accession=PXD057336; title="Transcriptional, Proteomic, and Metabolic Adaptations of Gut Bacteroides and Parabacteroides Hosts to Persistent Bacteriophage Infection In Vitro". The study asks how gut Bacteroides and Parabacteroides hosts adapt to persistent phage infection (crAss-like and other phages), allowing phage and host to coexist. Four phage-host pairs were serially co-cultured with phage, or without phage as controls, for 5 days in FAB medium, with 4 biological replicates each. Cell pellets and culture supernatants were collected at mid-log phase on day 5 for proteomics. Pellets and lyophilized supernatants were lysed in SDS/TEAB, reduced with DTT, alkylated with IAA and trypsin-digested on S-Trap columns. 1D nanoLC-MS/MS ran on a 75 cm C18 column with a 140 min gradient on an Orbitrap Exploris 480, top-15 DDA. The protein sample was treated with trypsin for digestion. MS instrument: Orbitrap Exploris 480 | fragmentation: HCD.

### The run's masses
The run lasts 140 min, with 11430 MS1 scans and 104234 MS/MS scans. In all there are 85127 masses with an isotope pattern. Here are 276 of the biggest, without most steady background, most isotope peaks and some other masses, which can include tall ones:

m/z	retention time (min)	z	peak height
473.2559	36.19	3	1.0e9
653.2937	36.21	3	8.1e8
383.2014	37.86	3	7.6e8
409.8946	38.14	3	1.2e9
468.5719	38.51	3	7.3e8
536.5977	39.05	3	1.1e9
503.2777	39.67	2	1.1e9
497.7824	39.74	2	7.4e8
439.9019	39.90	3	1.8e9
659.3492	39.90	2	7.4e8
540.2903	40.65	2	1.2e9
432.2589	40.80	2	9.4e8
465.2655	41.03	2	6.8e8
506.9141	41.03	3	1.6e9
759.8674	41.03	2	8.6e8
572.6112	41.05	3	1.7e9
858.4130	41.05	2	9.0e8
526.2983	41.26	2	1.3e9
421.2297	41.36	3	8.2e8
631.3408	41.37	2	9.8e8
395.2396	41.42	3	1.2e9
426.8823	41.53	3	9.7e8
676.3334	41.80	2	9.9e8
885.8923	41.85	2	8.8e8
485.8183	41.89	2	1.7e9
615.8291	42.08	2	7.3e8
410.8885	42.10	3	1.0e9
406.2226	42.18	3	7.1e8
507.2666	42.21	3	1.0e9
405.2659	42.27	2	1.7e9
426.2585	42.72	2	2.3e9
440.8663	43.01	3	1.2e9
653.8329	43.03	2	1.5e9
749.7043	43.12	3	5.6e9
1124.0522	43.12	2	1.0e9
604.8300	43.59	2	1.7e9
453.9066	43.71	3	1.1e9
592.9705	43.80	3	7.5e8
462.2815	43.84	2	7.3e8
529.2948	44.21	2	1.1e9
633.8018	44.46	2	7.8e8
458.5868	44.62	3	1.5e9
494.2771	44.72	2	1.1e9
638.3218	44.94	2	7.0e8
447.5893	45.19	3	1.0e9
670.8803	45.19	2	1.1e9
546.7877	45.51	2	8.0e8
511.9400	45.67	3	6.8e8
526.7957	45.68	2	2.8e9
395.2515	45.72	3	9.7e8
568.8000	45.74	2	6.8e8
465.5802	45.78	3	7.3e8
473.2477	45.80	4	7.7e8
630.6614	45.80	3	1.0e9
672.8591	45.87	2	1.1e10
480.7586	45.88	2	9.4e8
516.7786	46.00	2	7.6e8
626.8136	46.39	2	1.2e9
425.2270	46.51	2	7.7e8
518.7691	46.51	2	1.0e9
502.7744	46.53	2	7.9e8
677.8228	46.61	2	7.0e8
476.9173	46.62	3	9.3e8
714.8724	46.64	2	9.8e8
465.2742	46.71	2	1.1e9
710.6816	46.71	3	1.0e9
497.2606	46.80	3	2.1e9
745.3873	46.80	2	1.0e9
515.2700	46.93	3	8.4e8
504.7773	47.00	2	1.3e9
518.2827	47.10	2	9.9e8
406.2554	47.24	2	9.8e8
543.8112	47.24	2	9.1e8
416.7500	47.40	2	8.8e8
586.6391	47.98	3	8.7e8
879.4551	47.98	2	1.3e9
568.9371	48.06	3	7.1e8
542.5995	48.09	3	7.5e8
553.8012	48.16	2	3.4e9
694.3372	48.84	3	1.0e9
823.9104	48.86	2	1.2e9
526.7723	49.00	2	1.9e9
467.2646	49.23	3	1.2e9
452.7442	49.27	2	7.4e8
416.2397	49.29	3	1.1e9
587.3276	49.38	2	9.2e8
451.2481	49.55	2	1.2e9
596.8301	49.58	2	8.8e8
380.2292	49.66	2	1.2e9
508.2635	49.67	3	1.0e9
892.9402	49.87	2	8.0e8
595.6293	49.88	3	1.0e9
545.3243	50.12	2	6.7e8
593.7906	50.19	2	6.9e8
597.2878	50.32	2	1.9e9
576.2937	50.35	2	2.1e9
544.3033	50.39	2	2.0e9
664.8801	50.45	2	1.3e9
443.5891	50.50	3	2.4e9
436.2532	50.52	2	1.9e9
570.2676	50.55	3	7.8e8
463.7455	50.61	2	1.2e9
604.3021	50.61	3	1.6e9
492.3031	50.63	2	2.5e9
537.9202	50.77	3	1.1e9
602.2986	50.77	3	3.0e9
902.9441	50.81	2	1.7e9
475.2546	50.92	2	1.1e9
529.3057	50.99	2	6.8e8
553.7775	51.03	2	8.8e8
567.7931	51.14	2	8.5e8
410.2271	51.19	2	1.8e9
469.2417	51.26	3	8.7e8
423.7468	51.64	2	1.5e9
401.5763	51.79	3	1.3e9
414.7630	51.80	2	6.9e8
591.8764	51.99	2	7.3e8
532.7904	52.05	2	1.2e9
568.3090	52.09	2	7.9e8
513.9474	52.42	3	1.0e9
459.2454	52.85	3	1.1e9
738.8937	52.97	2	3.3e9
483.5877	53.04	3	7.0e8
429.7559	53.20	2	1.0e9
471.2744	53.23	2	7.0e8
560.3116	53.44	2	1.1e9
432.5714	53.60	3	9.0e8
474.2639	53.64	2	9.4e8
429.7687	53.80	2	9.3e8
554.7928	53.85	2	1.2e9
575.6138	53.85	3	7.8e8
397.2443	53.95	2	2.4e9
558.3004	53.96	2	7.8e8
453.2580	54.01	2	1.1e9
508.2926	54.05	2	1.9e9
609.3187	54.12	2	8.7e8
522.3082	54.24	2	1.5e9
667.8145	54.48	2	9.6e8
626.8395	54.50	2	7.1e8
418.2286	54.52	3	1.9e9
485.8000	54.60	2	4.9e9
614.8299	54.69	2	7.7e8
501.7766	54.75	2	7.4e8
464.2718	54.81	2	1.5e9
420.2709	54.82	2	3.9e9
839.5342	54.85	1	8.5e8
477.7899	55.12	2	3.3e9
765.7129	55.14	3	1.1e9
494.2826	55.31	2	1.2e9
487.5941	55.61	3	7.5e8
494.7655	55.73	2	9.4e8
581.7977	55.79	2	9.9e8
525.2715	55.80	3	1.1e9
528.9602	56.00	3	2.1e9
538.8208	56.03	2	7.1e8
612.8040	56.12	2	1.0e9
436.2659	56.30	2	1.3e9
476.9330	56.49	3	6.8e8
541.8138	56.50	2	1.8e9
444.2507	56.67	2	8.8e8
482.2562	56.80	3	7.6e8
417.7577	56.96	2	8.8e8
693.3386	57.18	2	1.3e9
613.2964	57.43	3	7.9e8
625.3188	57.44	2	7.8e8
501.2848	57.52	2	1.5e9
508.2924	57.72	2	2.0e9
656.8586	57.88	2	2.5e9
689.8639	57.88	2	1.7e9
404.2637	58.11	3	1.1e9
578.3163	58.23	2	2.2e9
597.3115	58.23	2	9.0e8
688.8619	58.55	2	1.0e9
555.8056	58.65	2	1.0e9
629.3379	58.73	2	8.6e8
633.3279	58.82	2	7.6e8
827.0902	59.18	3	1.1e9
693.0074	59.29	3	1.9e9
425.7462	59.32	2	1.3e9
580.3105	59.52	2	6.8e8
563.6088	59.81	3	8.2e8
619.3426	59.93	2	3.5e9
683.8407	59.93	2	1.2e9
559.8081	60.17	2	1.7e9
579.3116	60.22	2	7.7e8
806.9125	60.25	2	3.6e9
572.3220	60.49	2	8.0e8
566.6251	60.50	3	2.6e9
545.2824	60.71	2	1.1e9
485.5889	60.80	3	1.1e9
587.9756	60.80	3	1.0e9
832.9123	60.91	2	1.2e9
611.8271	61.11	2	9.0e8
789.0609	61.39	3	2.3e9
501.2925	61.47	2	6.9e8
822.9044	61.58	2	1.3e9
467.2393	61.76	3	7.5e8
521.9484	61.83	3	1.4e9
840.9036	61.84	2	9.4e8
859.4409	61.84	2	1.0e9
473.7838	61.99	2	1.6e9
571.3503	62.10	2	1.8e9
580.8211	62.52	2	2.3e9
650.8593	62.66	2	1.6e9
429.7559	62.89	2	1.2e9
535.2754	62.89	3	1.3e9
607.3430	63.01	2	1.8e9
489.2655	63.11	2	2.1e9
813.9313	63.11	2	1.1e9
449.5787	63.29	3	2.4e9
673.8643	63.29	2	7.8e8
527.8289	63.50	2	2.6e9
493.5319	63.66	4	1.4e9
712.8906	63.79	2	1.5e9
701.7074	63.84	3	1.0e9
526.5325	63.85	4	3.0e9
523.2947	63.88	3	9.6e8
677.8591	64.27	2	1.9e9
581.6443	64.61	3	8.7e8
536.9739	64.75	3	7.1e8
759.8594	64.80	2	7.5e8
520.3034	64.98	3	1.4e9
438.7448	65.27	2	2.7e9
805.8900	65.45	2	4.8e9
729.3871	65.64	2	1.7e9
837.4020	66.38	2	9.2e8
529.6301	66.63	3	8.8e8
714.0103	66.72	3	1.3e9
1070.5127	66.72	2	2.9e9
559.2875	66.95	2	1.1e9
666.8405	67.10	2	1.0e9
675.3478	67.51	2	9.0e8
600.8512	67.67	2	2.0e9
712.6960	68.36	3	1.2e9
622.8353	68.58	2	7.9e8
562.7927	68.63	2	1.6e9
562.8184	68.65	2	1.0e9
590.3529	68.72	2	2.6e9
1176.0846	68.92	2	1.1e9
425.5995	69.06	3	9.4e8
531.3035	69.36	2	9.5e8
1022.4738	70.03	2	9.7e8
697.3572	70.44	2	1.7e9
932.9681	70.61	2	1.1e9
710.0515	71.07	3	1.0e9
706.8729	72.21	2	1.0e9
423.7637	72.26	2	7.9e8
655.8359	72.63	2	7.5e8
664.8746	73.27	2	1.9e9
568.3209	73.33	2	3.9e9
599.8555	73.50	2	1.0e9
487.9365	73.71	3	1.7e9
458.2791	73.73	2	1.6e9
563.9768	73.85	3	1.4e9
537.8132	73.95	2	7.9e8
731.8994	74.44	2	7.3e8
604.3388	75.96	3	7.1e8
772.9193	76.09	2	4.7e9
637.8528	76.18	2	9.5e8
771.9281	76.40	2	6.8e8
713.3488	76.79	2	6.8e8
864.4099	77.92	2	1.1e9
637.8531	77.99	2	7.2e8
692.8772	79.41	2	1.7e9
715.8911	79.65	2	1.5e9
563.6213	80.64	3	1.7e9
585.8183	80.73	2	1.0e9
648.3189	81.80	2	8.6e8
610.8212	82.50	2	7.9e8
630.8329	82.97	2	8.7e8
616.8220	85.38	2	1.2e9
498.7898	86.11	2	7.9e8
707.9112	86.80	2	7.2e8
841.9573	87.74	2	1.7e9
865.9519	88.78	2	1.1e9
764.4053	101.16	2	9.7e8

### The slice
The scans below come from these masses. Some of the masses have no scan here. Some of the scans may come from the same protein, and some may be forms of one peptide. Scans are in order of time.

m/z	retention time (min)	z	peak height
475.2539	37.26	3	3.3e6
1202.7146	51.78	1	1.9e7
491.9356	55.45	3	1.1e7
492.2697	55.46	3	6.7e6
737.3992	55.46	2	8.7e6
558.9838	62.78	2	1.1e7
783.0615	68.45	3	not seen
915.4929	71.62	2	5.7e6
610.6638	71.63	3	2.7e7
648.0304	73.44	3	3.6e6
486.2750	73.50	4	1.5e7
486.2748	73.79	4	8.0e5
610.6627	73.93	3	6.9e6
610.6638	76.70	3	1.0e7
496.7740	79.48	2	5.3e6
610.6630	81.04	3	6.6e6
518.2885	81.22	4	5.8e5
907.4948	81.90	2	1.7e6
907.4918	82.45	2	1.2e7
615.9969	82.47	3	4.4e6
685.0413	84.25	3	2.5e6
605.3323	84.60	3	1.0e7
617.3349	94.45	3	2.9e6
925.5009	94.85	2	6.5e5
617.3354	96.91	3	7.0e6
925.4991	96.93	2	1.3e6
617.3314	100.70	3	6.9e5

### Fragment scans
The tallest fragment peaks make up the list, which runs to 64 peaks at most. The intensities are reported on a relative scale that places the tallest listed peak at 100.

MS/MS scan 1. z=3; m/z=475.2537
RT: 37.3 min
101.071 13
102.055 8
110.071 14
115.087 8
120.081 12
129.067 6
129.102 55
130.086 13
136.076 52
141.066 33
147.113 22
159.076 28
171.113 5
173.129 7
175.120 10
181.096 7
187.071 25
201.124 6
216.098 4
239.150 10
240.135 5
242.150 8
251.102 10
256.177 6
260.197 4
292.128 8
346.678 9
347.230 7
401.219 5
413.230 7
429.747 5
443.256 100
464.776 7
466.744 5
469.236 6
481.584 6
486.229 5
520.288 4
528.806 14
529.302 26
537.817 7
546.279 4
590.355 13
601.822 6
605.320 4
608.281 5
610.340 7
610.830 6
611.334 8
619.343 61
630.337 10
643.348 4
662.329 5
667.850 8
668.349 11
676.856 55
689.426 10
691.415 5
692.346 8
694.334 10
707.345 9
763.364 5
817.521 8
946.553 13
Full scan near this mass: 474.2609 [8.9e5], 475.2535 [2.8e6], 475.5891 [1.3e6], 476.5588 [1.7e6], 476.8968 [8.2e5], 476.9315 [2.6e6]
Peaks accounted for: 147.113 -> y1 +K; 260.197 -> y2 +L; 347.230 -> y3 +S; 590.355 -> y5 +DK; 689.426 -> y6 +V; 817.521 -> y7 +K; 946.553 -> y8 +E; 537.817 -> y9 2+ +Q; 619.343 -> y10 2+ +Y; 413.230 -> y10 3+; 676.856 -> y11 2+ +D; 187.071 -> b2 +AD; 129.102 -> y1-H2O; 130.086 -> y1-NH3; 464.776 -> y8-H2O 2+; 528.806 -> y9-H2O 2+; 529.302 -> y9-NH3 2+; 610.340 -> y10-H2O 2+; 610.830 -> y10-NH3 2+; 667.850 -> y11-H2O 2+; 668.349 -> y11-NH3 2+; 159.076 -> a2; 173.129 -> internal SL-CO; 201.124 -> internal SL; 292.128 -> internal YQ; 101.071 -> imm. Q; 102.055 -> imm. E; 136.076 -> imm. Y; 611.334 -> y10-NH3 2+ isotope
Possible identities:
- ADYQEKVDKSLK | near certain, 99%
Protein: Trigger factor (tig, A0A414ZV32, Bacteroides intestinalis)

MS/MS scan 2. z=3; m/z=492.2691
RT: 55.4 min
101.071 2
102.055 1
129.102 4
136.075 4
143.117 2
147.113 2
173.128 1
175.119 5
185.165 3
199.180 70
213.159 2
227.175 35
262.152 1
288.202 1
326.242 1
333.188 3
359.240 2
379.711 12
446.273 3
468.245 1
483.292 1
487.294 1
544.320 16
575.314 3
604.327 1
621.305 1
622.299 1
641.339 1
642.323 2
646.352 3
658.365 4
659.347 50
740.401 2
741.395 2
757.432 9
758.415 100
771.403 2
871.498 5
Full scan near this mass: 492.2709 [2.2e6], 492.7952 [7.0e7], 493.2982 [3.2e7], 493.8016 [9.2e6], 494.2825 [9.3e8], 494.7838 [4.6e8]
Peaks accounted for: 175.119 -> y1 +R; 262.152 -> y2 +S; 333.188 -> y3 +A; 446.273 -> y4 +L; 575.314 -> y5 +E; 646.352 -> y6 +A; 468.245 -> b4-H2O; 641.339 -> b12-H2O 2+; 102.055 -> a1; 101.071 -> imm. Q
Possible identities:
- EKLDLTQAELASR selected as M+1 | very likely, 90%
Protein: XRE family transcriptional regulator (DWW10_19715, A0A412XWI7, Bacteroides intestinalis)

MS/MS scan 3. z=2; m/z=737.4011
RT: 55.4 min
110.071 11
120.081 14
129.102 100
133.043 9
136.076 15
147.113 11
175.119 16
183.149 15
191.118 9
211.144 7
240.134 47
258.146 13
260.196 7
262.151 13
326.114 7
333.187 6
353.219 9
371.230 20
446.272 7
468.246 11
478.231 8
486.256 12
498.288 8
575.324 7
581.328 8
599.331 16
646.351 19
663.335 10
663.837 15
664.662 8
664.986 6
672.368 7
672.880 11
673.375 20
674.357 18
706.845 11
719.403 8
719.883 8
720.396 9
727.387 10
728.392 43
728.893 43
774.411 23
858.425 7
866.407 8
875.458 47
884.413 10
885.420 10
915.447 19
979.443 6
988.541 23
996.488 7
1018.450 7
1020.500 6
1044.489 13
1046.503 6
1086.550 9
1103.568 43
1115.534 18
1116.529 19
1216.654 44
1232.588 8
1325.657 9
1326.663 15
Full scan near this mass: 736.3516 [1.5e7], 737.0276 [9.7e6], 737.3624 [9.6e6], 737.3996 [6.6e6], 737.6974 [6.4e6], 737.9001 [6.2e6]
Peaks accounted for: 175.119 -> y1 +R; 262.151 -> y2 +S; 333.187 -> y3 +A; 446.272 -> y4 +L; 646.351 -> y6 +AE; 774.411 -> y7 +Q; 875.458 -> y8 +T; 988.541 -> y9 +L; 1103.568 -> y10 +D; 1216.654 -> y11 +L; 672.880 -> y12 2+ +K; 258.146 -> b2 +EK; 371.230 -> b3 +L; 486.256 -> b4 +D; 858.425 -> y8-NH3; 1086.550 -> y10-NH3; 240.134 -> b2-H2O; 353.219 -> b3-H2O; 468.246 -> b4-H2O; 581.328 -> b5-H2O; 728.392 -> p-H2O 2+; 728.893 -> p-NH3 2+
Possible identities:
- EKLDLTQAELASR | near certain, 99%
Protein: XRE family transcriptional regulator (DWW10_19715, A0A412XWI7, Bacteroides intestinalis)

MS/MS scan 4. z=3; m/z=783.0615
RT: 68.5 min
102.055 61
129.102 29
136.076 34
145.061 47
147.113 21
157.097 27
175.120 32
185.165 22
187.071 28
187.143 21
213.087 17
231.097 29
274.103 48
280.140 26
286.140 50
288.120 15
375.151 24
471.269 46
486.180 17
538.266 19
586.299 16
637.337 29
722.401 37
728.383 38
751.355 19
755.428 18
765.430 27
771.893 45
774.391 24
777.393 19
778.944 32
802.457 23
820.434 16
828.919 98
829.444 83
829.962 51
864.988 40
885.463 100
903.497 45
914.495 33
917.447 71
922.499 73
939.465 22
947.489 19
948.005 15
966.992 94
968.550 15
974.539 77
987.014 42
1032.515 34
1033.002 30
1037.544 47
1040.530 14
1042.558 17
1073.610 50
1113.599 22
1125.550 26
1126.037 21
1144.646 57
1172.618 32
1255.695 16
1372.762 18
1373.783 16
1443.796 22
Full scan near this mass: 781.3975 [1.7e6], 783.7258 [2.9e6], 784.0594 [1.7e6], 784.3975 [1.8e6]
Peaks accounted for: -
Possible identities: unassigned

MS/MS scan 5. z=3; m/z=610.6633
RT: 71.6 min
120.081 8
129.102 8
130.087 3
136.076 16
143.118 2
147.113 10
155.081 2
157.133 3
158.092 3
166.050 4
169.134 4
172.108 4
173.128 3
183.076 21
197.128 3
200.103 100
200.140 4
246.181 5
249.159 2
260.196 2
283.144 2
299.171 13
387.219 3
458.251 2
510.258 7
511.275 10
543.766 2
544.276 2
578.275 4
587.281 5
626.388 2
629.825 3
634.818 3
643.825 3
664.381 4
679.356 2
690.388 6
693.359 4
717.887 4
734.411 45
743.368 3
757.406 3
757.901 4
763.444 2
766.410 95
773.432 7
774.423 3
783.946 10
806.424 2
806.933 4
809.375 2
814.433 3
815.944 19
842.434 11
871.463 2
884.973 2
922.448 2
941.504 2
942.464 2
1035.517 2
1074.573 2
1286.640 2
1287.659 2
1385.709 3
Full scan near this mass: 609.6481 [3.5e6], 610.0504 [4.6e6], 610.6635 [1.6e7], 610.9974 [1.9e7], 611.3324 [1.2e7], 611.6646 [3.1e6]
Peaks accounted for: 147.113 -> y1 +K; 246.181 -> y2 +V; 690.388 -> y6; 1074.573 -> y10; 717.887 -> y13 2+ +GFR; 766.410 -> y14 2+ +P; 511.275 -> y14 3+; 815.944 -> y15 2+ +V; 200.103 -> b2 +AQ; 299.171 -> b3 +V; 842.434 -> b16 2+; 129.102 -> y1-H2O; 130.087 -> y1-NH3; 626.388 -> y6-CH4SO; 734.411 -> y14-CH4SO 2+; 757.406 -> y14-H2O 2+; 757.901 -> y14-NH3 2+; 783.946 -> y15-CH4SO 2+; 806.933 -> y15-H2O 2+; 871.463 -> y16-NH3 2+; 183.076 -> b2-NH3; 172.108 -> a2; 155.081 -> internal PG; 169.134 -> internal VP-CO; 197.128 -> internal VP; 458.251 -> internal PGFR; 544.276 -> internal PM(+15.99)SLV; 120.081 -> imm. F
Possible identities:
- AQVPGFRPGMVPM(+15.99)SLVK | very likely, 85%
Protein: Trigger factor (tig, A0A414ZV32, Bacteroides intestinalis)

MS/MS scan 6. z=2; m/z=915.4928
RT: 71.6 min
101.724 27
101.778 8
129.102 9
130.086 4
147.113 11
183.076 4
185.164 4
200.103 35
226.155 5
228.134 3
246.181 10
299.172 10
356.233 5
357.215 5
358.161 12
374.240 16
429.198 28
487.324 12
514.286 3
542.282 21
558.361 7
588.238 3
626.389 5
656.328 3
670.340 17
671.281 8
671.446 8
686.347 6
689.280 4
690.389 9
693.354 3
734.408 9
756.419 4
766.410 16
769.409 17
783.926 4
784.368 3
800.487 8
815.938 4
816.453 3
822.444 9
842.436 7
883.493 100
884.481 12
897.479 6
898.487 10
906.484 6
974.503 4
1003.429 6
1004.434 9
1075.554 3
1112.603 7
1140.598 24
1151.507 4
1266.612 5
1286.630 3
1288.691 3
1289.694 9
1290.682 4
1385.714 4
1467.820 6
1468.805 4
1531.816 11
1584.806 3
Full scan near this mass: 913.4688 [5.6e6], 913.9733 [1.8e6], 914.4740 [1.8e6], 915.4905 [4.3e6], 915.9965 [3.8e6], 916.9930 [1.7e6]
The same neutral mass as scan 5, at another charge and at about the same time. The peaks in common include that scan's b2, b3, b16 2+, y1, y2, y6, y14 2+ and y15 2+.
Peaks accounted for: 147.113 -> y1 +K; 246.181 -> y2 +V; 690.389 -> y6; 1531.816 -> y14; 766.410 -> y14 2+; 815.938 -> y15 2+ +V; 200.103 -> b2 +AQ; 299.172 -> b3 +V; 756.419 -> b7; 1140.598 -> b11; 1584.806 -> b15; 842.436 -> b16 2+ +V; 129.102 -> y1-H2O; 130.086 -> y1-NH3; 626.389 -> y6-CH4SO; 1467.820 -> y14-CH4SO; 734.408 -> y14-CH4SO 2+; 183.076 -> b2-NH3; 1112.603 -> a11; 883.493 -> p-CH4SO 2+; 906.484 -> p-H2O 2+
Possible identities:
- AQVPGFRPGMVPM(+15.99)SLVK | very likely, 90%
Protein: Trigger factor (tig, A0A414ZV32, Bacteroides intestinalis)

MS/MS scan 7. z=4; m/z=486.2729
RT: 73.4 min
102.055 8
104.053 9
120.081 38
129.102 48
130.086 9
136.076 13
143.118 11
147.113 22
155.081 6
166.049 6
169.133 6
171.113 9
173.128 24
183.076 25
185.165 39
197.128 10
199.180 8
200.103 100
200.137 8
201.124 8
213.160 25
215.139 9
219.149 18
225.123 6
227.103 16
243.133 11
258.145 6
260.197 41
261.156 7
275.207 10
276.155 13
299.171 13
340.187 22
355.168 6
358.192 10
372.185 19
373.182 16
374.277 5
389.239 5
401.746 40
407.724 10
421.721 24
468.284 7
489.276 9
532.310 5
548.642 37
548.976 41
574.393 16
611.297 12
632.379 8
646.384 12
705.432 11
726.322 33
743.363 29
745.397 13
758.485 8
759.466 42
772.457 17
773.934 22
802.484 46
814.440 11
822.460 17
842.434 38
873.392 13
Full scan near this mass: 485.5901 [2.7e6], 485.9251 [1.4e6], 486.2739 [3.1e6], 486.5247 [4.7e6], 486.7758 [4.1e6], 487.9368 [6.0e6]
Against scan 6, the neutral mass is about 112.09 Da heavier. Recurring here: scan 6's b2, b3 and y1. Moved by the same mass, divided by the ion's charge: that scan's y6 to 802.484 (y7 here), y14 2+ to 822.460 (y15 2+ here).
Peaks accounted for: 147.113 -> y1 +K; 275.207 -> y2 +K; 374.277 -> y3 +V; 574.393 -> y5 +SL; 705.432 -> y6 +M; 802.484 -> y7 +P; 401.746 -> y7 2+; 773.934 -> y14 2+; 822.460 -> y15 2+ +P; 548.642 -> y15 3+; 200.103 -> b2 +AQ; 299.171 -> b3 +V; 129.102 -> y1-H2O; 130.086 -> y1-NH3; 183.076 -> b2-NH3; 104.053 -> imm. M; 120.081 -> imm. F; 548.976 -> y15 3+ isotope
Possible identities:
- AQVPGFRPGMVPMSLVKK | near certain, 99%
Protein: Trigger factor (tig, A0A414ZV32, Bacteroides intestinalis)

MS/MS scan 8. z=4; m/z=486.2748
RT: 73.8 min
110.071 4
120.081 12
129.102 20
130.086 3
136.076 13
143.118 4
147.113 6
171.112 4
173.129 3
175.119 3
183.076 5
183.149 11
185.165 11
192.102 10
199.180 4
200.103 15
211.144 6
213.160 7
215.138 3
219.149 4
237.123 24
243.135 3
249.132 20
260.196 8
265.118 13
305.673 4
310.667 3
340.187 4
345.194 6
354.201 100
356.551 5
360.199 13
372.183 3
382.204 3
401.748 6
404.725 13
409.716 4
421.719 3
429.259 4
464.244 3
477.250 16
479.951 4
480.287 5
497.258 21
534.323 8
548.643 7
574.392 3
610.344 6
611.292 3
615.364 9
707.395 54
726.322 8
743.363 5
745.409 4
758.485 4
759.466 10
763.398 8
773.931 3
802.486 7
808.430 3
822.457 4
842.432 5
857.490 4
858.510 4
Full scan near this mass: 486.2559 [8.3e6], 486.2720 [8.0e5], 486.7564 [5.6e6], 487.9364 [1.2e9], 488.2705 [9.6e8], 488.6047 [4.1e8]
The same precursor as scan 7 and at about the same time. Shared peaks include scan 7's b2, y1, y5, y7, y7 2+, y14 2+, y15 2+ and y15 3+.
Peaks accounted for: 147.113 -> y1 +K; 574.392 -> y5; 802.486 -> y7 +PM; 401.748 -> y7 2+; 773.931 -> y14 2+; 822.457 -> y15 2+ +P; 548.643 -> y15 3+; 200.103 -> b2 +AQ; 129.102 -> y1-H2O; 130.086 -> y1-NH3; 183.076 -> b2-NH3; 120.081 -> imm. F
Possible identities:
- AQVPGFRPGMVPMSLVKK | very likely, 90%
Protein: Trigger factor (tig, A0A414ZV32, Bacteroides intestinalis)

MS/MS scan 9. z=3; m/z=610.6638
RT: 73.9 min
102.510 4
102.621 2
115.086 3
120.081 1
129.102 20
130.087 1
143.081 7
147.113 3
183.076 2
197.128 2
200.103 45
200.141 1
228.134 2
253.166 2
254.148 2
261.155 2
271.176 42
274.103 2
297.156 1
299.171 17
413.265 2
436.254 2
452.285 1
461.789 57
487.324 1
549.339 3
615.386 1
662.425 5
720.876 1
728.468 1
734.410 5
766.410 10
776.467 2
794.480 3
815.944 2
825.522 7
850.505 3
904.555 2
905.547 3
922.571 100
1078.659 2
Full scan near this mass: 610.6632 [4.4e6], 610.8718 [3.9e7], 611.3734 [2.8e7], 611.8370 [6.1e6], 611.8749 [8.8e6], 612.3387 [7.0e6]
Peaks accounted for: 147.113 -> y1 +K; 766.410 -> y14 2+; 815.944 -> y15 2+ +V; 200.103 -> b2 +AQ; 299.171 -> b3 +V; 129.102 -> y1-H2O; 130.087 -> y1-NH3; 734.410 -> y14-CH4SO 2+; 183.076 -> b2-NH3; 271.176 -> a3; 254.148 -> internal VPG; 120.081 -> imm. F
Possible identities:
- AQVPGFRPGM(+15.99)VPMSLVK | toss-up, 45%
- AQVPGFRPGMVPM(+15.99)SLVK | long shot, 15%
The peaks do not settle the modification site.
Protein: Trigger factor (tig, A0A414ZV32, Bacteroides intestinalis), if the peptide is right
Further peaks fit a co-eluting peptide: AAGVPPLQLINK/2 at m/z 610.87, with 143.081 -> b2; 261.155 -> y2; 487.324 -> y4; 615.386 -> y5; 728.468 -> y6; 825.522 -> y7; 922.571 -> y8; 1078.659 -> y10

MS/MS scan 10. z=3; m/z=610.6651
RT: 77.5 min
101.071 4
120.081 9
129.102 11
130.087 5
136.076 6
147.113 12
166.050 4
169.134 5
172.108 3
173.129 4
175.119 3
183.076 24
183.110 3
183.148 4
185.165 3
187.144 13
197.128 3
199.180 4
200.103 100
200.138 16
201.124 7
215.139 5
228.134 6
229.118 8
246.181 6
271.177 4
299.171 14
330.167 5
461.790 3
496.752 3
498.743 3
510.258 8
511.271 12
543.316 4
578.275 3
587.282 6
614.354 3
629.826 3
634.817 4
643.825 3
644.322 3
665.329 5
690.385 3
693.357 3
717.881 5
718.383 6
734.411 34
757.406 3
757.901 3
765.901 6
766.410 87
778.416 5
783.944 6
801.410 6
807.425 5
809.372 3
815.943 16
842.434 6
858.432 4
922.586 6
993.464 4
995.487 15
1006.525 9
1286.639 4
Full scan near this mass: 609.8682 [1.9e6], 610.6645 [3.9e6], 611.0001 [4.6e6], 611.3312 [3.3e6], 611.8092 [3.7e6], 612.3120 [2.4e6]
The same neutral mass as scan 6, in a different charge state, but 6 min later. The peaks in common include that scan's b2, b3, b16 2+, y1, y2, y6, y14 2+ and y15 2+.
Peaks accounted for: 147.113 -> y1 +K; 246.181 -> y2 +V; 690.385 -> y6; 717.881 -> y13 2+; 766.410 -> y14 2+ +P; 815.943 -> y15 2+ +V; 200.103 -> b2 +AQ; 299.171 -> b3 +V; 842.434 -> b16 2+; 129.102 -> y1-H2O; 130.087 -> y1-NH3; 215.139 -> y4-NH3 2+; 734.411 -> y14-CH4SO 2+; 757.406 -> y14-H2O 2+; 757.901 -> y14-NH3 2+; 783.944 -> y15-CH4SO 2+; 807.425 -> y15-NH3 2+; 183.076 -> b2-NH3; 172.108 -> a2; 271.177 -> a3; 169.134 -> internal VP-CO; 173.129 -> internal SL-CO; 197.128 -> internal VP; 200.138 -> internal QV-CO; 201.124 -> internal SL; 228.134 -> internal QV; 101.071 -> imm. Q; 120.081 -> imm. F; 718.383 -> y13 2+ isotope
Possible identities:
- AQVPGFRPGMVPM(+15.99)SLVK | likely, 80%
- AQVPGFRPGM(+15.99)VPMSLVK | long shot, 10%
The peaks do not settle the modification site.
Protein: Trigger factor (tig, A0A414ZV32, Bacteroides intestinalis)

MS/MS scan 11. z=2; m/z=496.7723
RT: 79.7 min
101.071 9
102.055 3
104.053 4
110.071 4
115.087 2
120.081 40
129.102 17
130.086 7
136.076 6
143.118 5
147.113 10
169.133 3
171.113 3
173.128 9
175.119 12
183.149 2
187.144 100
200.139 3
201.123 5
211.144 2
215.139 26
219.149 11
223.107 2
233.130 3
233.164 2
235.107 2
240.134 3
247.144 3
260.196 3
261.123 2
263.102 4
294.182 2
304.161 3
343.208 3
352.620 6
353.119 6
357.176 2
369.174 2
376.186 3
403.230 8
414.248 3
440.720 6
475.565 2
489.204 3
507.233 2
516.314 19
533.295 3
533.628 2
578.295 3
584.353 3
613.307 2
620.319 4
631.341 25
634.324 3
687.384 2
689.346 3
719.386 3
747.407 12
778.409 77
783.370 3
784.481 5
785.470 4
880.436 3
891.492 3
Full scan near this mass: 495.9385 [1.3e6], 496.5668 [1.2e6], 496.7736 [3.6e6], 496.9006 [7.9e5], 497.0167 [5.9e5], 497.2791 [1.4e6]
Peaks accounted for: 175.119 -> y1 +R; 304.161 -> y2 +E; 403.230 -> y3 +V; 516.314 -> y4 +I; 631.341 -> y5 +D; 778.409 -> y6 +F; 891.492 -> y7 +L; 215.139 -> b2 +TL; 187.144 -> a2; 235.107 -> internal FD-CO; 263.102 -> internal FD; 376.186 -> internal LFD; 102.055 -> imm. E; 120.081 -> imm. F
Possible identities:
- TLFDIVER | very likely, 90%
- TIFDIVER | long shot, 10%
These differ only by I and L, which have the same mass.
Protein: XRE family transcriptional regulator (DWW10_19715, A0A412XWI7, Bacteroides intestinalis)

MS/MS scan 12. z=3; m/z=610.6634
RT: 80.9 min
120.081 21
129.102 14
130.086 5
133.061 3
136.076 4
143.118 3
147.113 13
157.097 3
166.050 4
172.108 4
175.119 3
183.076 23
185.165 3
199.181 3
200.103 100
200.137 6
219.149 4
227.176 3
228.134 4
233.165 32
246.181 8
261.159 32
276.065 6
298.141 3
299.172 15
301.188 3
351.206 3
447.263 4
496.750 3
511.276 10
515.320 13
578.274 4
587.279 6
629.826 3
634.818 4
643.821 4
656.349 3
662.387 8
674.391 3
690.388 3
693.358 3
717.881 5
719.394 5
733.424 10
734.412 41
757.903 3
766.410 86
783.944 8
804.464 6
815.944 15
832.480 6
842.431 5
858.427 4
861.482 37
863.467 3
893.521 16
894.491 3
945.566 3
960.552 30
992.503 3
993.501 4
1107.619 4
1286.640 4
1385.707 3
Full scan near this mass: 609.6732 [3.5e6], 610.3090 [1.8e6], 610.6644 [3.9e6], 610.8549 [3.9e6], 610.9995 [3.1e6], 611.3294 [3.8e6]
Same precursor as scan 5, but 9 min later. A modification may sit on another residue here, which would move the fragments between the two sites. Recurring here: scan 5's b3, b16 2+, y1, y2, y13 2+, y14 2+, y14 3+ and y15 2+.
Peaks accounted for: 147.113 -> y1 +K; 246.181 -> y2 +V; 674.391 -> y6; 717.881 -> y13 2+; 766.410 -> y14 2+ +P; 511.276 -> y14 3+; 815.944 -> y15 2+ +V; 200.103 -> b2 +AQ; 299.172 -> b3 +V; 842.431 -> b16 2+; 129.102 -> y1-H2O; 130.086 -> y1-NH3; 734.412 -> y14-CH4SO 2+; 757.903 -> y14-NH3 2+; 783.944 -> y15-CH4SO 2+; 183.076 -> b2-NH3; 172.108 -> a2; 228.134 -> internal QV; 120.081 -> imm. F
Possible identities:
- AQVPGFRPGM(+15.99)VPMSLVK | likely, 75%
- AQVPGFRPGMVPM(+15.99)SLVK | long shot, 15%
The peaks do not settle the modification site.
Protein: Trigger factor (tig, A0A414ZV32, Bacteroides intestinalis)
Further peaks fit a co-eluting peptide: IFVGAAFPATVK/2 at m/z 610.85, with 261.159 -> b2; 515.320 -> y5; 662.387 -> y6; 733.424 -> y7; 804.464 -> y8; 861.482 -> y9; 960.552 -> y10; 1107.619 -> y11

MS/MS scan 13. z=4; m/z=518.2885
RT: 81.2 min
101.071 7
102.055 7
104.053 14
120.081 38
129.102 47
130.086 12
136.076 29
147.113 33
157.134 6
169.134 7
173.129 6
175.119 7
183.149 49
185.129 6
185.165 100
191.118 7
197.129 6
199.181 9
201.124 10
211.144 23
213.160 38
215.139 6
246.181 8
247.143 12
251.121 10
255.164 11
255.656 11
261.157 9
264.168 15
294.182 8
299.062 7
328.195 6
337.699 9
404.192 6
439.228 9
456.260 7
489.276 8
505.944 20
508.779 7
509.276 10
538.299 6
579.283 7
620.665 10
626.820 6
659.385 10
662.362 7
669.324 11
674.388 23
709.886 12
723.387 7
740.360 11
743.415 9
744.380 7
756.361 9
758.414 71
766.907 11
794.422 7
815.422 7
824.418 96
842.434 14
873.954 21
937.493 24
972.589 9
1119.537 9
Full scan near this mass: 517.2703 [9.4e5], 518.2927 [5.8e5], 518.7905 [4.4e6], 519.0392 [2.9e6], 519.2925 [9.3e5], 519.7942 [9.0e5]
Peaks accounted for: 147.113 -> y1 +K; 246.181 -> y2 +V; 674.388 -> y6; 337.699 -> y6 2+; 709.886 -> y13 2+; 758.414 -> y14 2+ +P; 505.944 -> y14 3+; 328.195 -> b3 +QKA; 456.260 -> b4 +Q; 129.102 -> y1-H2O; 130.086 -> y1-NH3; 215.139 -> y4-NH3 2+; 120.081 -> b2-H2O 2+; 439.228 -> b4-NH3; 538.299 -> b5-NH3; 101.071 -> a1; 104.053 -> imm. M
Possible identities:
- QKAQVPGFRPGMVPMSLVK | very likely, 90%
Protein: Trigger factor (tig, A0A414ZV32, Bacteroides intestinalis)

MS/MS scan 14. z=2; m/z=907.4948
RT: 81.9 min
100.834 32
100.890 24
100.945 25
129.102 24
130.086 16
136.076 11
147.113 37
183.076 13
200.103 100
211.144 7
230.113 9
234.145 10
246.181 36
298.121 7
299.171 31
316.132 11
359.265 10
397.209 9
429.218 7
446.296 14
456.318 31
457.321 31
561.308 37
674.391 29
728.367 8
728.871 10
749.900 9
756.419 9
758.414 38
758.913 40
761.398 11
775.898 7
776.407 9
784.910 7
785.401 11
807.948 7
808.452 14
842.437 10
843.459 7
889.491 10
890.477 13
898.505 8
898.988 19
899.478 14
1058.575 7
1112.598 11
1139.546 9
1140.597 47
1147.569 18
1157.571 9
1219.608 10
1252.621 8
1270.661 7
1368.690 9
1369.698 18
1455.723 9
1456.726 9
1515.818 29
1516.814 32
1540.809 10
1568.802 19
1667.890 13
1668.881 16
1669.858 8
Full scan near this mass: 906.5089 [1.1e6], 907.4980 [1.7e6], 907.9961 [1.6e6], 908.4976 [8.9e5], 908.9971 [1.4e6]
Compared with scan 5, the neutral mass is about 15.99 Da lighter. The peaks in common include scan 5's b2, b3, y1 and y2. Moved by the same mass, divided by the ion's charge: that scan's y6 to 674.391, y10 to 1058.575, y14 2+ to 758.414, y15 2+ to 807.948.
Peaks accounted for: 147.113 -> y1 +K; 246.181 -> y2 +V; 359.265 -> y3 +L; 446.296 -> y4 +S; 674.391 -> y6 +PM; 1058.575 -> y10; 1515.818 -> y14; 758.414 -> y14 2+; 807.948 -> y15 2+ +V; 200.103 -> b2 +AQ; 299.171 -> b3 +V; 756.419 -> b7; 1140.597 -> b11; 1368.690 -> b13 +PM; 1455.723 -> b14 +S; 728.367 -> b14 2+; 1568.802 -> b15 +L; 784.910 -> b15 2+; 1667.890 -> b16 +V; 129.102 -> y1-H2O; 130.086 -> y1-NH3; 749.900 -> y14-NH3 2+; 183.076 -> b2-NH3; 775.898 -> b15-H2O 2+; 1112.598 -> a11; 1540.809 -> a15; 898.988 -> p-NH3 2+; 298.121 -> internal PMS-H2O; 316.132 -> internal PMS; 429.218 -> internal PMSL; 728.871 -> b14 2+ isotope; 758.913 -> y14 2+ isotope; 776.407 -> b15-H2O 2+ isotope; 1456.726 -> b14 isotope; 1516.814 -> y14 isotope; 1668.881 -> b16 isotope
Possible identities:
- AQVPGFRPGMVPMSLVK | near certain, 99%
Protein: Trigger factor (tig, A0A414ZV32, Bacteroides intestinalis)

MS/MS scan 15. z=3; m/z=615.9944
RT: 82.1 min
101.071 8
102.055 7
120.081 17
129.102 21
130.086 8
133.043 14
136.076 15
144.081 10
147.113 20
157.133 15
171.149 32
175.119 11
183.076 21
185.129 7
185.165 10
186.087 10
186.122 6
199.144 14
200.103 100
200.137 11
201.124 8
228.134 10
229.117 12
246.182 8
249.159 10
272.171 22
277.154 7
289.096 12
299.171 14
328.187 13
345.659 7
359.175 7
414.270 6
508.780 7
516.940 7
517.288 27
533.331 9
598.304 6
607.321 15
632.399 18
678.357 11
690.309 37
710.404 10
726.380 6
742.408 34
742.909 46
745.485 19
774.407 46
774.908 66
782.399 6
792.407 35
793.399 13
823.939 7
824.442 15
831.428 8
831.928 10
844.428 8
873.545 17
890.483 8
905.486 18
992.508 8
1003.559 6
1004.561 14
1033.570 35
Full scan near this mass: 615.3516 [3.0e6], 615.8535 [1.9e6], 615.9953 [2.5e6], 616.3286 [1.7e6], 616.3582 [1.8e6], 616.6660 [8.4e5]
Against scan 6, this peptide measures about 15.99 Da heavier. Shared peaks include scan 6's b2, b3, y1 and y2. Moved by the same mass, divided by the ion's charge: that scan's y14 2+ to 774.407, y15 2+ to 823.939.
Peaks accounted for: 147.113 -> y1 +K; 246.182 -> y2 +V; 774.407 -> y14 2+; 823.939 -> y15 2+ +V; 200.103 -> b2 +AQ; 299.171 -> b3 +V; 129.102 -> y1-H2O; 130.086 -> y1-NH3; 742.408 -> y14-CH4SO 2+; 183.076 -> b2-NH3; 101.071 -> imm. Q; 120.081 -> imm. F; 742.909 -> y14-CH4SO 2+ isotope; 774.908 -> y14 2+ isotope
Possible identities:
- AQVPGFRPGM(+15.99)VPM(+15.99)SLVK | very likely, 90%
Protein: Trigger factor (tig, A0A414ZV32, Bacteroides intestinalis)
Further peaks fit a co-eluting peptide: LDVLNAGEFVR/2 at m/z 616.83, with 175.119 -> y1; 229.117 -> b2; 328.187 -> b3; 607.321 -> y5; 678.357 -> y6; 905.486 -> y8

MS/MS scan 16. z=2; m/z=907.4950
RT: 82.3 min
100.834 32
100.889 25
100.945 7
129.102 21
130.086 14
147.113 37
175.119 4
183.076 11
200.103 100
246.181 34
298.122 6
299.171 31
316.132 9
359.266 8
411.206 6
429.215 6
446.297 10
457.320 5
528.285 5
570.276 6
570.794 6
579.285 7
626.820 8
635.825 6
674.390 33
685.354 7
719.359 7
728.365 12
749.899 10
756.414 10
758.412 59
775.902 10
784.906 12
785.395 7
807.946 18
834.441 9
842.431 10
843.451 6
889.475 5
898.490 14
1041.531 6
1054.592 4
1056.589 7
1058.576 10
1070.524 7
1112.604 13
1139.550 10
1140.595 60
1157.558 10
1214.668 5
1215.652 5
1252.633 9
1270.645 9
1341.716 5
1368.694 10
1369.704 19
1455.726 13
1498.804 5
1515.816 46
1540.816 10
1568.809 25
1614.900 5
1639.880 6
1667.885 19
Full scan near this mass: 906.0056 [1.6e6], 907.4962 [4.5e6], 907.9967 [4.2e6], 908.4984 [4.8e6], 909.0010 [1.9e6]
Same precursor as scan 14 and at about the same time. The peaks in common include scan 14's y2, y3, y4, y6, y10, y14, y14 2+ and y15 2+.
Peaks accounted for: 147.113 -> y1 +K; 246.181 -> y2 +V; 359.266 -> y3 +L; 446.297 -> y4 +S; 674.390 -> y6 +PM; 1058.576 -> y10; 1214.668 -> y11 +R; 1515.816 -> y14 +PGF; 758.412 -> y14 2+; 807.946 -> y15 2+ +V; 200.103 -> b2 +AQ; 299.171 -> b3 +V; 756.414 -> b7; 1041.531 -> b10 +PGM; 1140.595 -> b11 +V; 1368.694 -> b13 +PM; 1455.726 -> b14 +S; 728.365 -> b14 2+; 1568.809 -> b15 +L; 784.906 -> b15 2+; 1667.885 -> b16 +V; 834.441 -> b16 2+; 129.102 -> y1-H2O; 130.086 -> y1-NH3; 749.899 -> y14-NH3 2+; 183.076 -> b2-NH3; 719.359 -> b14-H2O 2+; 775.902 -> b15-H2O 2+; 1112.604 -> a11; 1540.816 -> a15; 1639.880 -> a16; 898.490 -> p-H2O 2+; 298.122 -> internal PMS-H2O; 316.132 -> internal PMS; 429.215 -> internal PMSL; 528.285 -> internal PMSLV
Possible identities:
- AQVPGFRPGMVPMSLVK | near certain, 99%
Protein: Trigger factor (tig, A0A414ZV32, Bacteroides intestinalis)

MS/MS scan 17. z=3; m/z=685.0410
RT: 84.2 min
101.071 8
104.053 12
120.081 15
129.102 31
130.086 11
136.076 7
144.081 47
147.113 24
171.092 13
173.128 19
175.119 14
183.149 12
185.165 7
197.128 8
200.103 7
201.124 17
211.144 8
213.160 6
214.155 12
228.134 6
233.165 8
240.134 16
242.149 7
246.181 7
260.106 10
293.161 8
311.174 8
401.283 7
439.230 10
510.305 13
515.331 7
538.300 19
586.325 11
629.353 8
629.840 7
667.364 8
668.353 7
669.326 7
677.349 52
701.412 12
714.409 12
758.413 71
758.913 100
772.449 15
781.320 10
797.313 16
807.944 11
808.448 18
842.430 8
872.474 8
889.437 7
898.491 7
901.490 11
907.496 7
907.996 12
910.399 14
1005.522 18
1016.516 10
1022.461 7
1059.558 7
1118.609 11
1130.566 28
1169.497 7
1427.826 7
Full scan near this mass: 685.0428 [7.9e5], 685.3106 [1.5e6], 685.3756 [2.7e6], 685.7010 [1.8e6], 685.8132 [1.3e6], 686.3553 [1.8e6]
Compared with scan 13, this peptide measures about 17.02 Da lighter. Recurring here: scan 13's y1, y2 and y14 2+. Shifted by that mass: scan 13's b3 to 311.174, b4 to 439.230.
Peaks accounted for: 147.113 -> y1 +K; 246.181 -> y2 +V; 758.413 -> y14 2+; 807.944 -> y15 2+ +V; 907.496 -> y17 2+ +AQ; 240.134 -> b2 +(-17.03)-QK; 311.174 -> b3 +A; 439.230 -> b4 +Q; 538.300 -> b5 +V; 129.102 -> y1-H2O; 130.086 -> y1-NH3; 898.491 -> y17-H2O 2+; 293.161 -> b3-H2O; 510.305 -> a5; 101.071 -> imm. Q; 104.053 -> imm. M; 120.081 -> imm. F; 758.913 -> y14 2+ isotope; 808.448 -> y15 2+ isotope; 907.996 -> y17 2+ isotope
Possible identities:
- (-17.03)-QKAQVPGFRPGMVPMSLVK | very likely, 90%
Protein: Trigger factor (tig, A0A414ZV32, Bacteroides intestinalis)

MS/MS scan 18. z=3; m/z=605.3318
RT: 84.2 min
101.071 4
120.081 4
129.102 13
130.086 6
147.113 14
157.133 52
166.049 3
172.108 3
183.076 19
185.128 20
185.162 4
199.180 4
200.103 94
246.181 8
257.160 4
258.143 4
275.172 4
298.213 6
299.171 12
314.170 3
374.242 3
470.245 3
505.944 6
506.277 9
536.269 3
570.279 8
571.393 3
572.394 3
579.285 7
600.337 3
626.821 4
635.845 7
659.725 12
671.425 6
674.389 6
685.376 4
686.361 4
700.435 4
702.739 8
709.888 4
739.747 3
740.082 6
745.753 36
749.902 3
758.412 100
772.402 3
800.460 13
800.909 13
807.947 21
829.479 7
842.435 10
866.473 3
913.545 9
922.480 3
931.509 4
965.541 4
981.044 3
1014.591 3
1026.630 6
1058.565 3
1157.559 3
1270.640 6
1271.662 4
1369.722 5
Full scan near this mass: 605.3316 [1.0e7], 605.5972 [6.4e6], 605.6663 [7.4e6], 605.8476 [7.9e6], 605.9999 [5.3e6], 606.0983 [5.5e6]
The same neutral mass as scan 14, at another charge, but 2 min later. Shared peaks include scan 14's b2, b3, y1, y2, y6, y10, y14 2+ and y15 2+.
Peaks accounted for: 147.113 -> y1 +K; 246.181 -> y2 +V; 674.389 -> y6; 1058.565 -> y10; 709.888 -> y13 2+ +GFR; 758.412 -> y14 2+ +P; 505.944 -> y14 3+; 807.947 -> y15 2+ +V; 200.103 -> b2 +AQ; 299.171 -> b3 +V; 129.102 -> y1-H2O; 130.086 -> y1-NH3; 749.902 -> y14-NH3 2+; 183.076 -> b2-NH3; 172.108 -> a2; 101.071 -> imm. Q; 120.081 -> imm. F; 506.277 -> y14 3+ isotope
Possible identities:
- AQVPGFRPGMVPMSLVK | very likely, 90%
Protein: Trigger factor (tig, A0A414ZV32, Bacteroides intestinalis)
Further peaks fit a co-eluting peptide: AIEEPLRQIVANAGKEGAVVVQK/4 at m/z 605.60, with 185.128 -> b2; 275.172 -> y2; 314.170 -> b3; 374.242 -> y3; 700.435 -> y7; 829.479 -> y8; 1014.591 -> y10

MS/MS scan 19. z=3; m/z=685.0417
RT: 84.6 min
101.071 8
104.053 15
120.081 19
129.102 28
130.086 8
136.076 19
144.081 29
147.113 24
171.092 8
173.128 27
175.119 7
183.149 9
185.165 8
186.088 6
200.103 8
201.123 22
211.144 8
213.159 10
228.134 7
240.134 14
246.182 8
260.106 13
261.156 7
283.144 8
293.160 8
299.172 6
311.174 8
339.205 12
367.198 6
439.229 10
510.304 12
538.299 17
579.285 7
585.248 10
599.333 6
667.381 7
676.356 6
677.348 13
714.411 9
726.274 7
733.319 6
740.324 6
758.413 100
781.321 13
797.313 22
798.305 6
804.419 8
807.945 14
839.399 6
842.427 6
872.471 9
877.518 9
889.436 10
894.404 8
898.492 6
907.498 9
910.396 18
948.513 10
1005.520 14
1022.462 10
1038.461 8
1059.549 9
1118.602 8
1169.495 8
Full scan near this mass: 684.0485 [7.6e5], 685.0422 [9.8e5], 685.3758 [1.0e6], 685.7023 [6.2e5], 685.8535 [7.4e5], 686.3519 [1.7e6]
Same precursor as scan 17 and at about the same time. Shared peaks include scan 17's b3, b4, b5, y1, y2, y14 2+, y15 2+ and y17 2+.
Peaks accounted for: 147.113 -> y1 +K; 246.182 -> y2 +V; 758.413 -> y14 2+; 807.945 -> y15 2+ +V; 907.498 -> y17 2+ +AQ; 240.134 -> b2 +(-17.03)-QK; 311.174 -> b3 +A; 439.229 -> b4 +Q; 538.299 -> b5 +V; 804.419 -> b15 2+; 129.102 -> y1-H2O; 130.086 -> y1-NH3; 599.333 -> y11-NH3 2+; 898.492 -> y17-H2O 2+; 293.160 -> b3-H2O; 510.304 -> a5; 299.172 -> internal AQV; 101.071 -> imm. Q; 104.053 -> imm. M; 120.081 -> imm. F
Possible identities:
- (-17.03)-QKAQVPGFRPGMVPMSLVK | very likely, 90%
Protein: Trigger factor (tig, A0A414ZV32, Bacteroides intestinalis)
Further peaks fit a co-eluting peptide: SLMQLAEDM(+15.99)GMK/2 at m/z 685.31, with 201.123 -> b2; 797.313 -> y7; 910.396 -> y8; 1038.461 -> y9; 1169.495 -> y10

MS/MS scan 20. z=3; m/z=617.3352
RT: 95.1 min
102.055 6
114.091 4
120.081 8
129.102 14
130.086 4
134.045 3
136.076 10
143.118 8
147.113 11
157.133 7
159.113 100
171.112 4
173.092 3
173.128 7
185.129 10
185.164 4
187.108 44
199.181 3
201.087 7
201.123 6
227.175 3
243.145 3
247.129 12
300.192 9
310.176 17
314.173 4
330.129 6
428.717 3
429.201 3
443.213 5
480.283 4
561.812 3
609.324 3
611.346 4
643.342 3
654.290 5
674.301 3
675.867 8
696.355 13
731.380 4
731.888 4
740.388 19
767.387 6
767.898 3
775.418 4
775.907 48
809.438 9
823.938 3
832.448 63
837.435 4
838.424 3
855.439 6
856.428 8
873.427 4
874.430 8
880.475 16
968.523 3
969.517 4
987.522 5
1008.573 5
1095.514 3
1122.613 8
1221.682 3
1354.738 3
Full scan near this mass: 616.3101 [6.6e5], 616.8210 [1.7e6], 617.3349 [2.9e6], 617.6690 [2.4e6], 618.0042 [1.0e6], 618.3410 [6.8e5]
Peaks accounted for: 147.113 -> y1 +K; 310.176 -> y2 +Y; 480.283 -> y4 +AV; 609.324 -> y5 +E; 696.355 -> y6 +S; 809.438 -> y7 +L; 880.475 -> y8 +A; 1008.573 -> y9 +K; 1122.613 -> y10 +N; 561.812 -> y10 2+; 1221.682 -> y11 +V; 611.346 -> y11 2+; 675.867 -> y12 2+ +E; 740.388 -> y13 2+ +E; 775.907 -> y14 2+ +A; 832.448 -> y15 2+ +I; 187.108 -> b2 +SV; 300.192 -> b3 +I; 129.102 -> y1-H2O; 130.086 -> y1-NH3; 731.380 -> y13-H2O 2+; 767.387 -> y14-NH3 2+; 823.938 -> y15-NH3 2+; 159.113 -> a2; 143.118 -> internal AV-CO; 157.133 -> internal IA-CO; 171.112 -> internal AV; 173.092 -> internal AE-CO; 173.128 -> internal LS-CO; 185.129 -> internal IA; 201.087 -> internal AE; 201.123 -> internal LS; 243.145 -> internal NK; 314.173 -> internal IAE; 330.129 -> internal AEE; 429.201 -> internal AEEV; 443.213 -> internal IAEE; 102.055 -> imm. E; 136.076 -> imm. Y; 731.888 -> y13-H2O 2+ isotope
Possible identities:
- SVIAEEVNKALSEAVYK | near certain, 99%
Protein: Trigger factor (tig, A0A414ZV32, Bacteroides intestinalis)

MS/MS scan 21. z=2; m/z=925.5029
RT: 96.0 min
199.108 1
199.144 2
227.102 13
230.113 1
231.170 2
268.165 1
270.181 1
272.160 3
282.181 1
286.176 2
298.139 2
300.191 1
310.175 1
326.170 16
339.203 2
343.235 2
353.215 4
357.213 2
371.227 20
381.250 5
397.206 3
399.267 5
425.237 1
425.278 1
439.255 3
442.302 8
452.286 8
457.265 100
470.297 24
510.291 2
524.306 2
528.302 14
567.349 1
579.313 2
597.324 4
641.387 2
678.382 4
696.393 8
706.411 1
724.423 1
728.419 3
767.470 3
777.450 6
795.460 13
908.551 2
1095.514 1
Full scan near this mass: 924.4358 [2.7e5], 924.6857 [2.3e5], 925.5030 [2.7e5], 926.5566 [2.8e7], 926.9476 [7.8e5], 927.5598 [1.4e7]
Peaks accounted for: 310.175 -> y2 +YK; 300.191 -> b3 +SVI; 371.227 -> b4 +A; 282.181 -> b3-H2O; 353.215 -> b4-H2O; 343.235 -> a4
Possible identities:
- SVIAEEVNKALSEAVYK | toss-up, 60%
Protein: Trigger factor (tig, A0A414ZV32, Bacteroides intestinalis), if the peptide is right

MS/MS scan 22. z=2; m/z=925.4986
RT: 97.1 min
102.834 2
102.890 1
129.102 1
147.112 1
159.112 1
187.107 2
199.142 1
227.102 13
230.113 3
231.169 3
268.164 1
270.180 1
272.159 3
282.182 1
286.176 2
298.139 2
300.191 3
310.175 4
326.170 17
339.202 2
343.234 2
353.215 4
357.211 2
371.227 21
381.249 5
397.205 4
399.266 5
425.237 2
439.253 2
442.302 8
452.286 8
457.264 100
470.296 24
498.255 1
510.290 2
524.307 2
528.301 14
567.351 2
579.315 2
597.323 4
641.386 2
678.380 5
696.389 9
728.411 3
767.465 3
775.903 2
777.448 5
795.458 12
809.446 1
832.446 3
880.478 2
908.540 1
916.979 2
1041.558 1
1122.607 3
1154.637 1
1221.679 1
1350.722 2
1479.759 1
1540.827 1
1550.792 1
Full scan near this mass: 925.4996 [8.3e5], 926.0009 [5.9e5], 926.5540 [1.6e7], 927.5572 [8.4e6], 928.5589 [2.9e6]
Same neutral mass as scan 20, in a different charge state, but 2 min later. Recurring here: scan 20's y1, y2, y7, y8, y10, y11, y14 2+ and y15 2+.
Peaks accounted for: 147.112 -> y1 +K; 310.175 -> y2 +Y; 809.446 -> y7; 880.478 -> y8 +A; 1122.607 -> y10 +NK; 1221.679 -> y11 +V; 1350.722 -> y12 +E; 1479.759 -> y13 +E; 1550.792 -> y14 +A; 775.903 -> y14 2+; 832.446 -> y15 2+ +I; 187.107 -> b2 +SV; 300.191 -> b3 +I; 371.227 -> b4 +A; 1041.558 -> b10; 1154.637 -> b11 +L; 1540.827 -> b15; 129.102 -> y1-H2O; 282.182 -> b3-H2O; 353.215 -> b4-H2O; 159.112 -> a2; 343.234 -> a4; 916.979 -> p-NH3 2+
Possible identities:
- SVIAEEVNKALSEAVYK | near certain, 99%
Protein: Trigger factor (tig, A0A414ZV32, Bacteroides intestinalis)

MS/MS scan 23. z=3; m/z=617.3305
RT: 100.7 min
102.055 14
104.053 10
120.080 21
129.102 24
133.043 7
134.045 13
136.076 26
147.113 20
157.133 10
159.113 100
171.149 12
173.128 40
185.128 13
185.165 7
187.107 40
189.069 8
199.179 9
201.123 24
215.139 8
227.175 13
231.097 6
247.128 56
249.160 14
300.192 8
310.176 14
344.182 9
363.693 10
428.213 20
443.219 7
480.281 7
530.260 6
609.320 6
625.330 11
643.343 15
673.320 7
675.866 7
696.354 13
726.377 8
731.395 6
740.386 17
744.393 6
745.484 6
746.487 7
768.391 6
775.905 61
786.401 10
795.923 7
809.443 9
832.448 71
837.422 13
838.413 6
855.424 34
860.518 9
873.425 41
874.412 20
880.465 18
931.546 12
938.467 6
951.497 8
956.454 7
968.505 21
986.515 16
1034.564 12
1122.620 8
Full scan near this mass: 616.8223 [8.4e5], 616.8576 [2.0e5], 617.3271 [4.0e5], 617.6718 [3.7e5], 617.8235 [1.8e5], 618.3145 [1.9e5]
Same neutral mass as scan 22, at another charge, but 4 min later. The peaks in common include that scan's b2, b3, y1, y2, y7, y10, y14 2+ and y15 2+.
Peaks accounted for: 147.113 -> y1 +K; 310.176 -> y2 +Y; 480.281 -> y4 +AV; 609.320 -> y5 +E; 696.354 -> y6 +S; 809.443 -> y7 +L; 1122.620 -> y10 +NKA; 675.866 -> y12 2+ +EV; 740.386 -> y13 2+ +E; 775.905 -> y14 2+ +A; 832.448 -> y15 2+ +I; 187.107 -> b2 +SV; 300.192 -> b3 +I; 129.102 -> y1-H2O; 159.113 -> a2; 102.055 -> imm. E; 136.076 -> imm. Y
Possible identities:
- SVIAEEVNKALSEAVYK | very likely, 90%
Protein: Trigger factor (tig, A0A414ZV32, Bacteroides intestinalis)
Further peaks fit a co-eluting peptide: TVGSGQITEILD/2 at m/z 616.82, with 134.045 -> y1; 201.123 -> b2; 247.128 -> y2; 530.260 -> b6; 643.343 -> b7; 873.425 -> b9; 986.515 -> b10

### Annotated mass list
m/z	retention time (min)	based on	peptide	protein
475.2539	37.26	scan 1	ADYQEKVDKSLK	tig
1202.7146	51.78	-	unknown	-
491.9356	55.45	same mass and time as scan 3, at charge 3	EKLDLTQAELASR	XRE family transcriptional regulator (A0A412XWI7)
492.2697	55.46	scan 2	EKLDLTQAELASR selected as M+1	XRE family transcriptional regulator (A0A412XWI7)
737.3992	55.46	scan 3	EKLDLTQAELASR	XRE family transcriptional regulator (A0A412XWI7)
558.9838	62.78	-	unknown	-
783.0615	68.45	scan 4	unknown	-
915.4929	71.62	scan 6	AQVPGFRPGMVPM(+15.99)SLVK	tig
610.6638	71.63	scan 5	AQVPGFRPGMVPM(+15.99)SLVK	tig
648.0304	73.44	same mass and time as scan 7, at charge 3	AQVPGFRPGMVPMSLVKK	tig
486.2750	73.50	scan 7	AQVPGFRPGMVPMSLVKK	tig
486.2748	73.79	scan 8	AQVPGFRPGMVPMSLVKK	tig
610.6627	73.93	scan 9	AQVPGFRPGM(+15.99)VPMSLVK (only a guess)	tig, if the peptide is right
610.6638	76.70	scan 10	AQVPGFRPGMVPM(+15.99)SLVK (site uncertain)	tig
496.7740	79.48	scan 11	TLFDIVER	XRE family transcriptional regulator (A0A412XWI7)
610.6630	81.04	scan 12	AQVPGFRPGM(+15.99)VPMSLVK (site uncertain)	tig
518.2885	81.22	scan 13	QKAQVPGFRPGMVPMSLVK	tig
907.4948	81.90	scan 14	AQVPGFRPGMVPMSLVK	tig
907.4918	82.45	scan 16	AQVPGFRPGMVPMSLVK	tig
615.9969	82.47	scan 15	AQVPGFRPGM(+15.99)VPM(+15.99)SLVK	tig
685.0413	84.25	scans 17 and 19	(-17.03)-QKAQVPGFRPGMVPMSLVK	tig
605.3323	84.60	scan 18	AQVPGFRPGMVPMSLVK	tig
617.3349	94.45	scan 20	SVIAEEVNKALSEAVYK	tig
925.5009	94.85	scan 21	SVIAEEVNKALSEAVYK (uncertain)	tig, if the peptide is right
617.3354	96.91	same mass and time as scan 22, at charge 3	SVIAEEVNKALSEAVYK	tig
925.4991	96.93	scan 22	SVIAEEVNKALSEAVYK	tig
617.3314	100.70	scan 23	SVIAEEVNKALSEAVYK	tig

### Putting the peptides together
- Scans 1, 5, 6, 7, 8, 10, 12, 13, 14, 15, 16, 17, 18, 19, 20, 22 and 23: 5 peptides of Trigger factor (tig, A0A414ZV32, Bacteroides intestinalis). These scans cover residues 22-33, 37-56 and 61-77 of its 451 residues. Scans 9 and 21 may belong here too.
- Scans 2, 3 and 11: 2 peptides of XRE family transcriptional regulator (DWW10_19715, A0A412XWI7, Bacteroides intestinalis). These scans cover residues 43-55 and 77-84 of its 96 residues.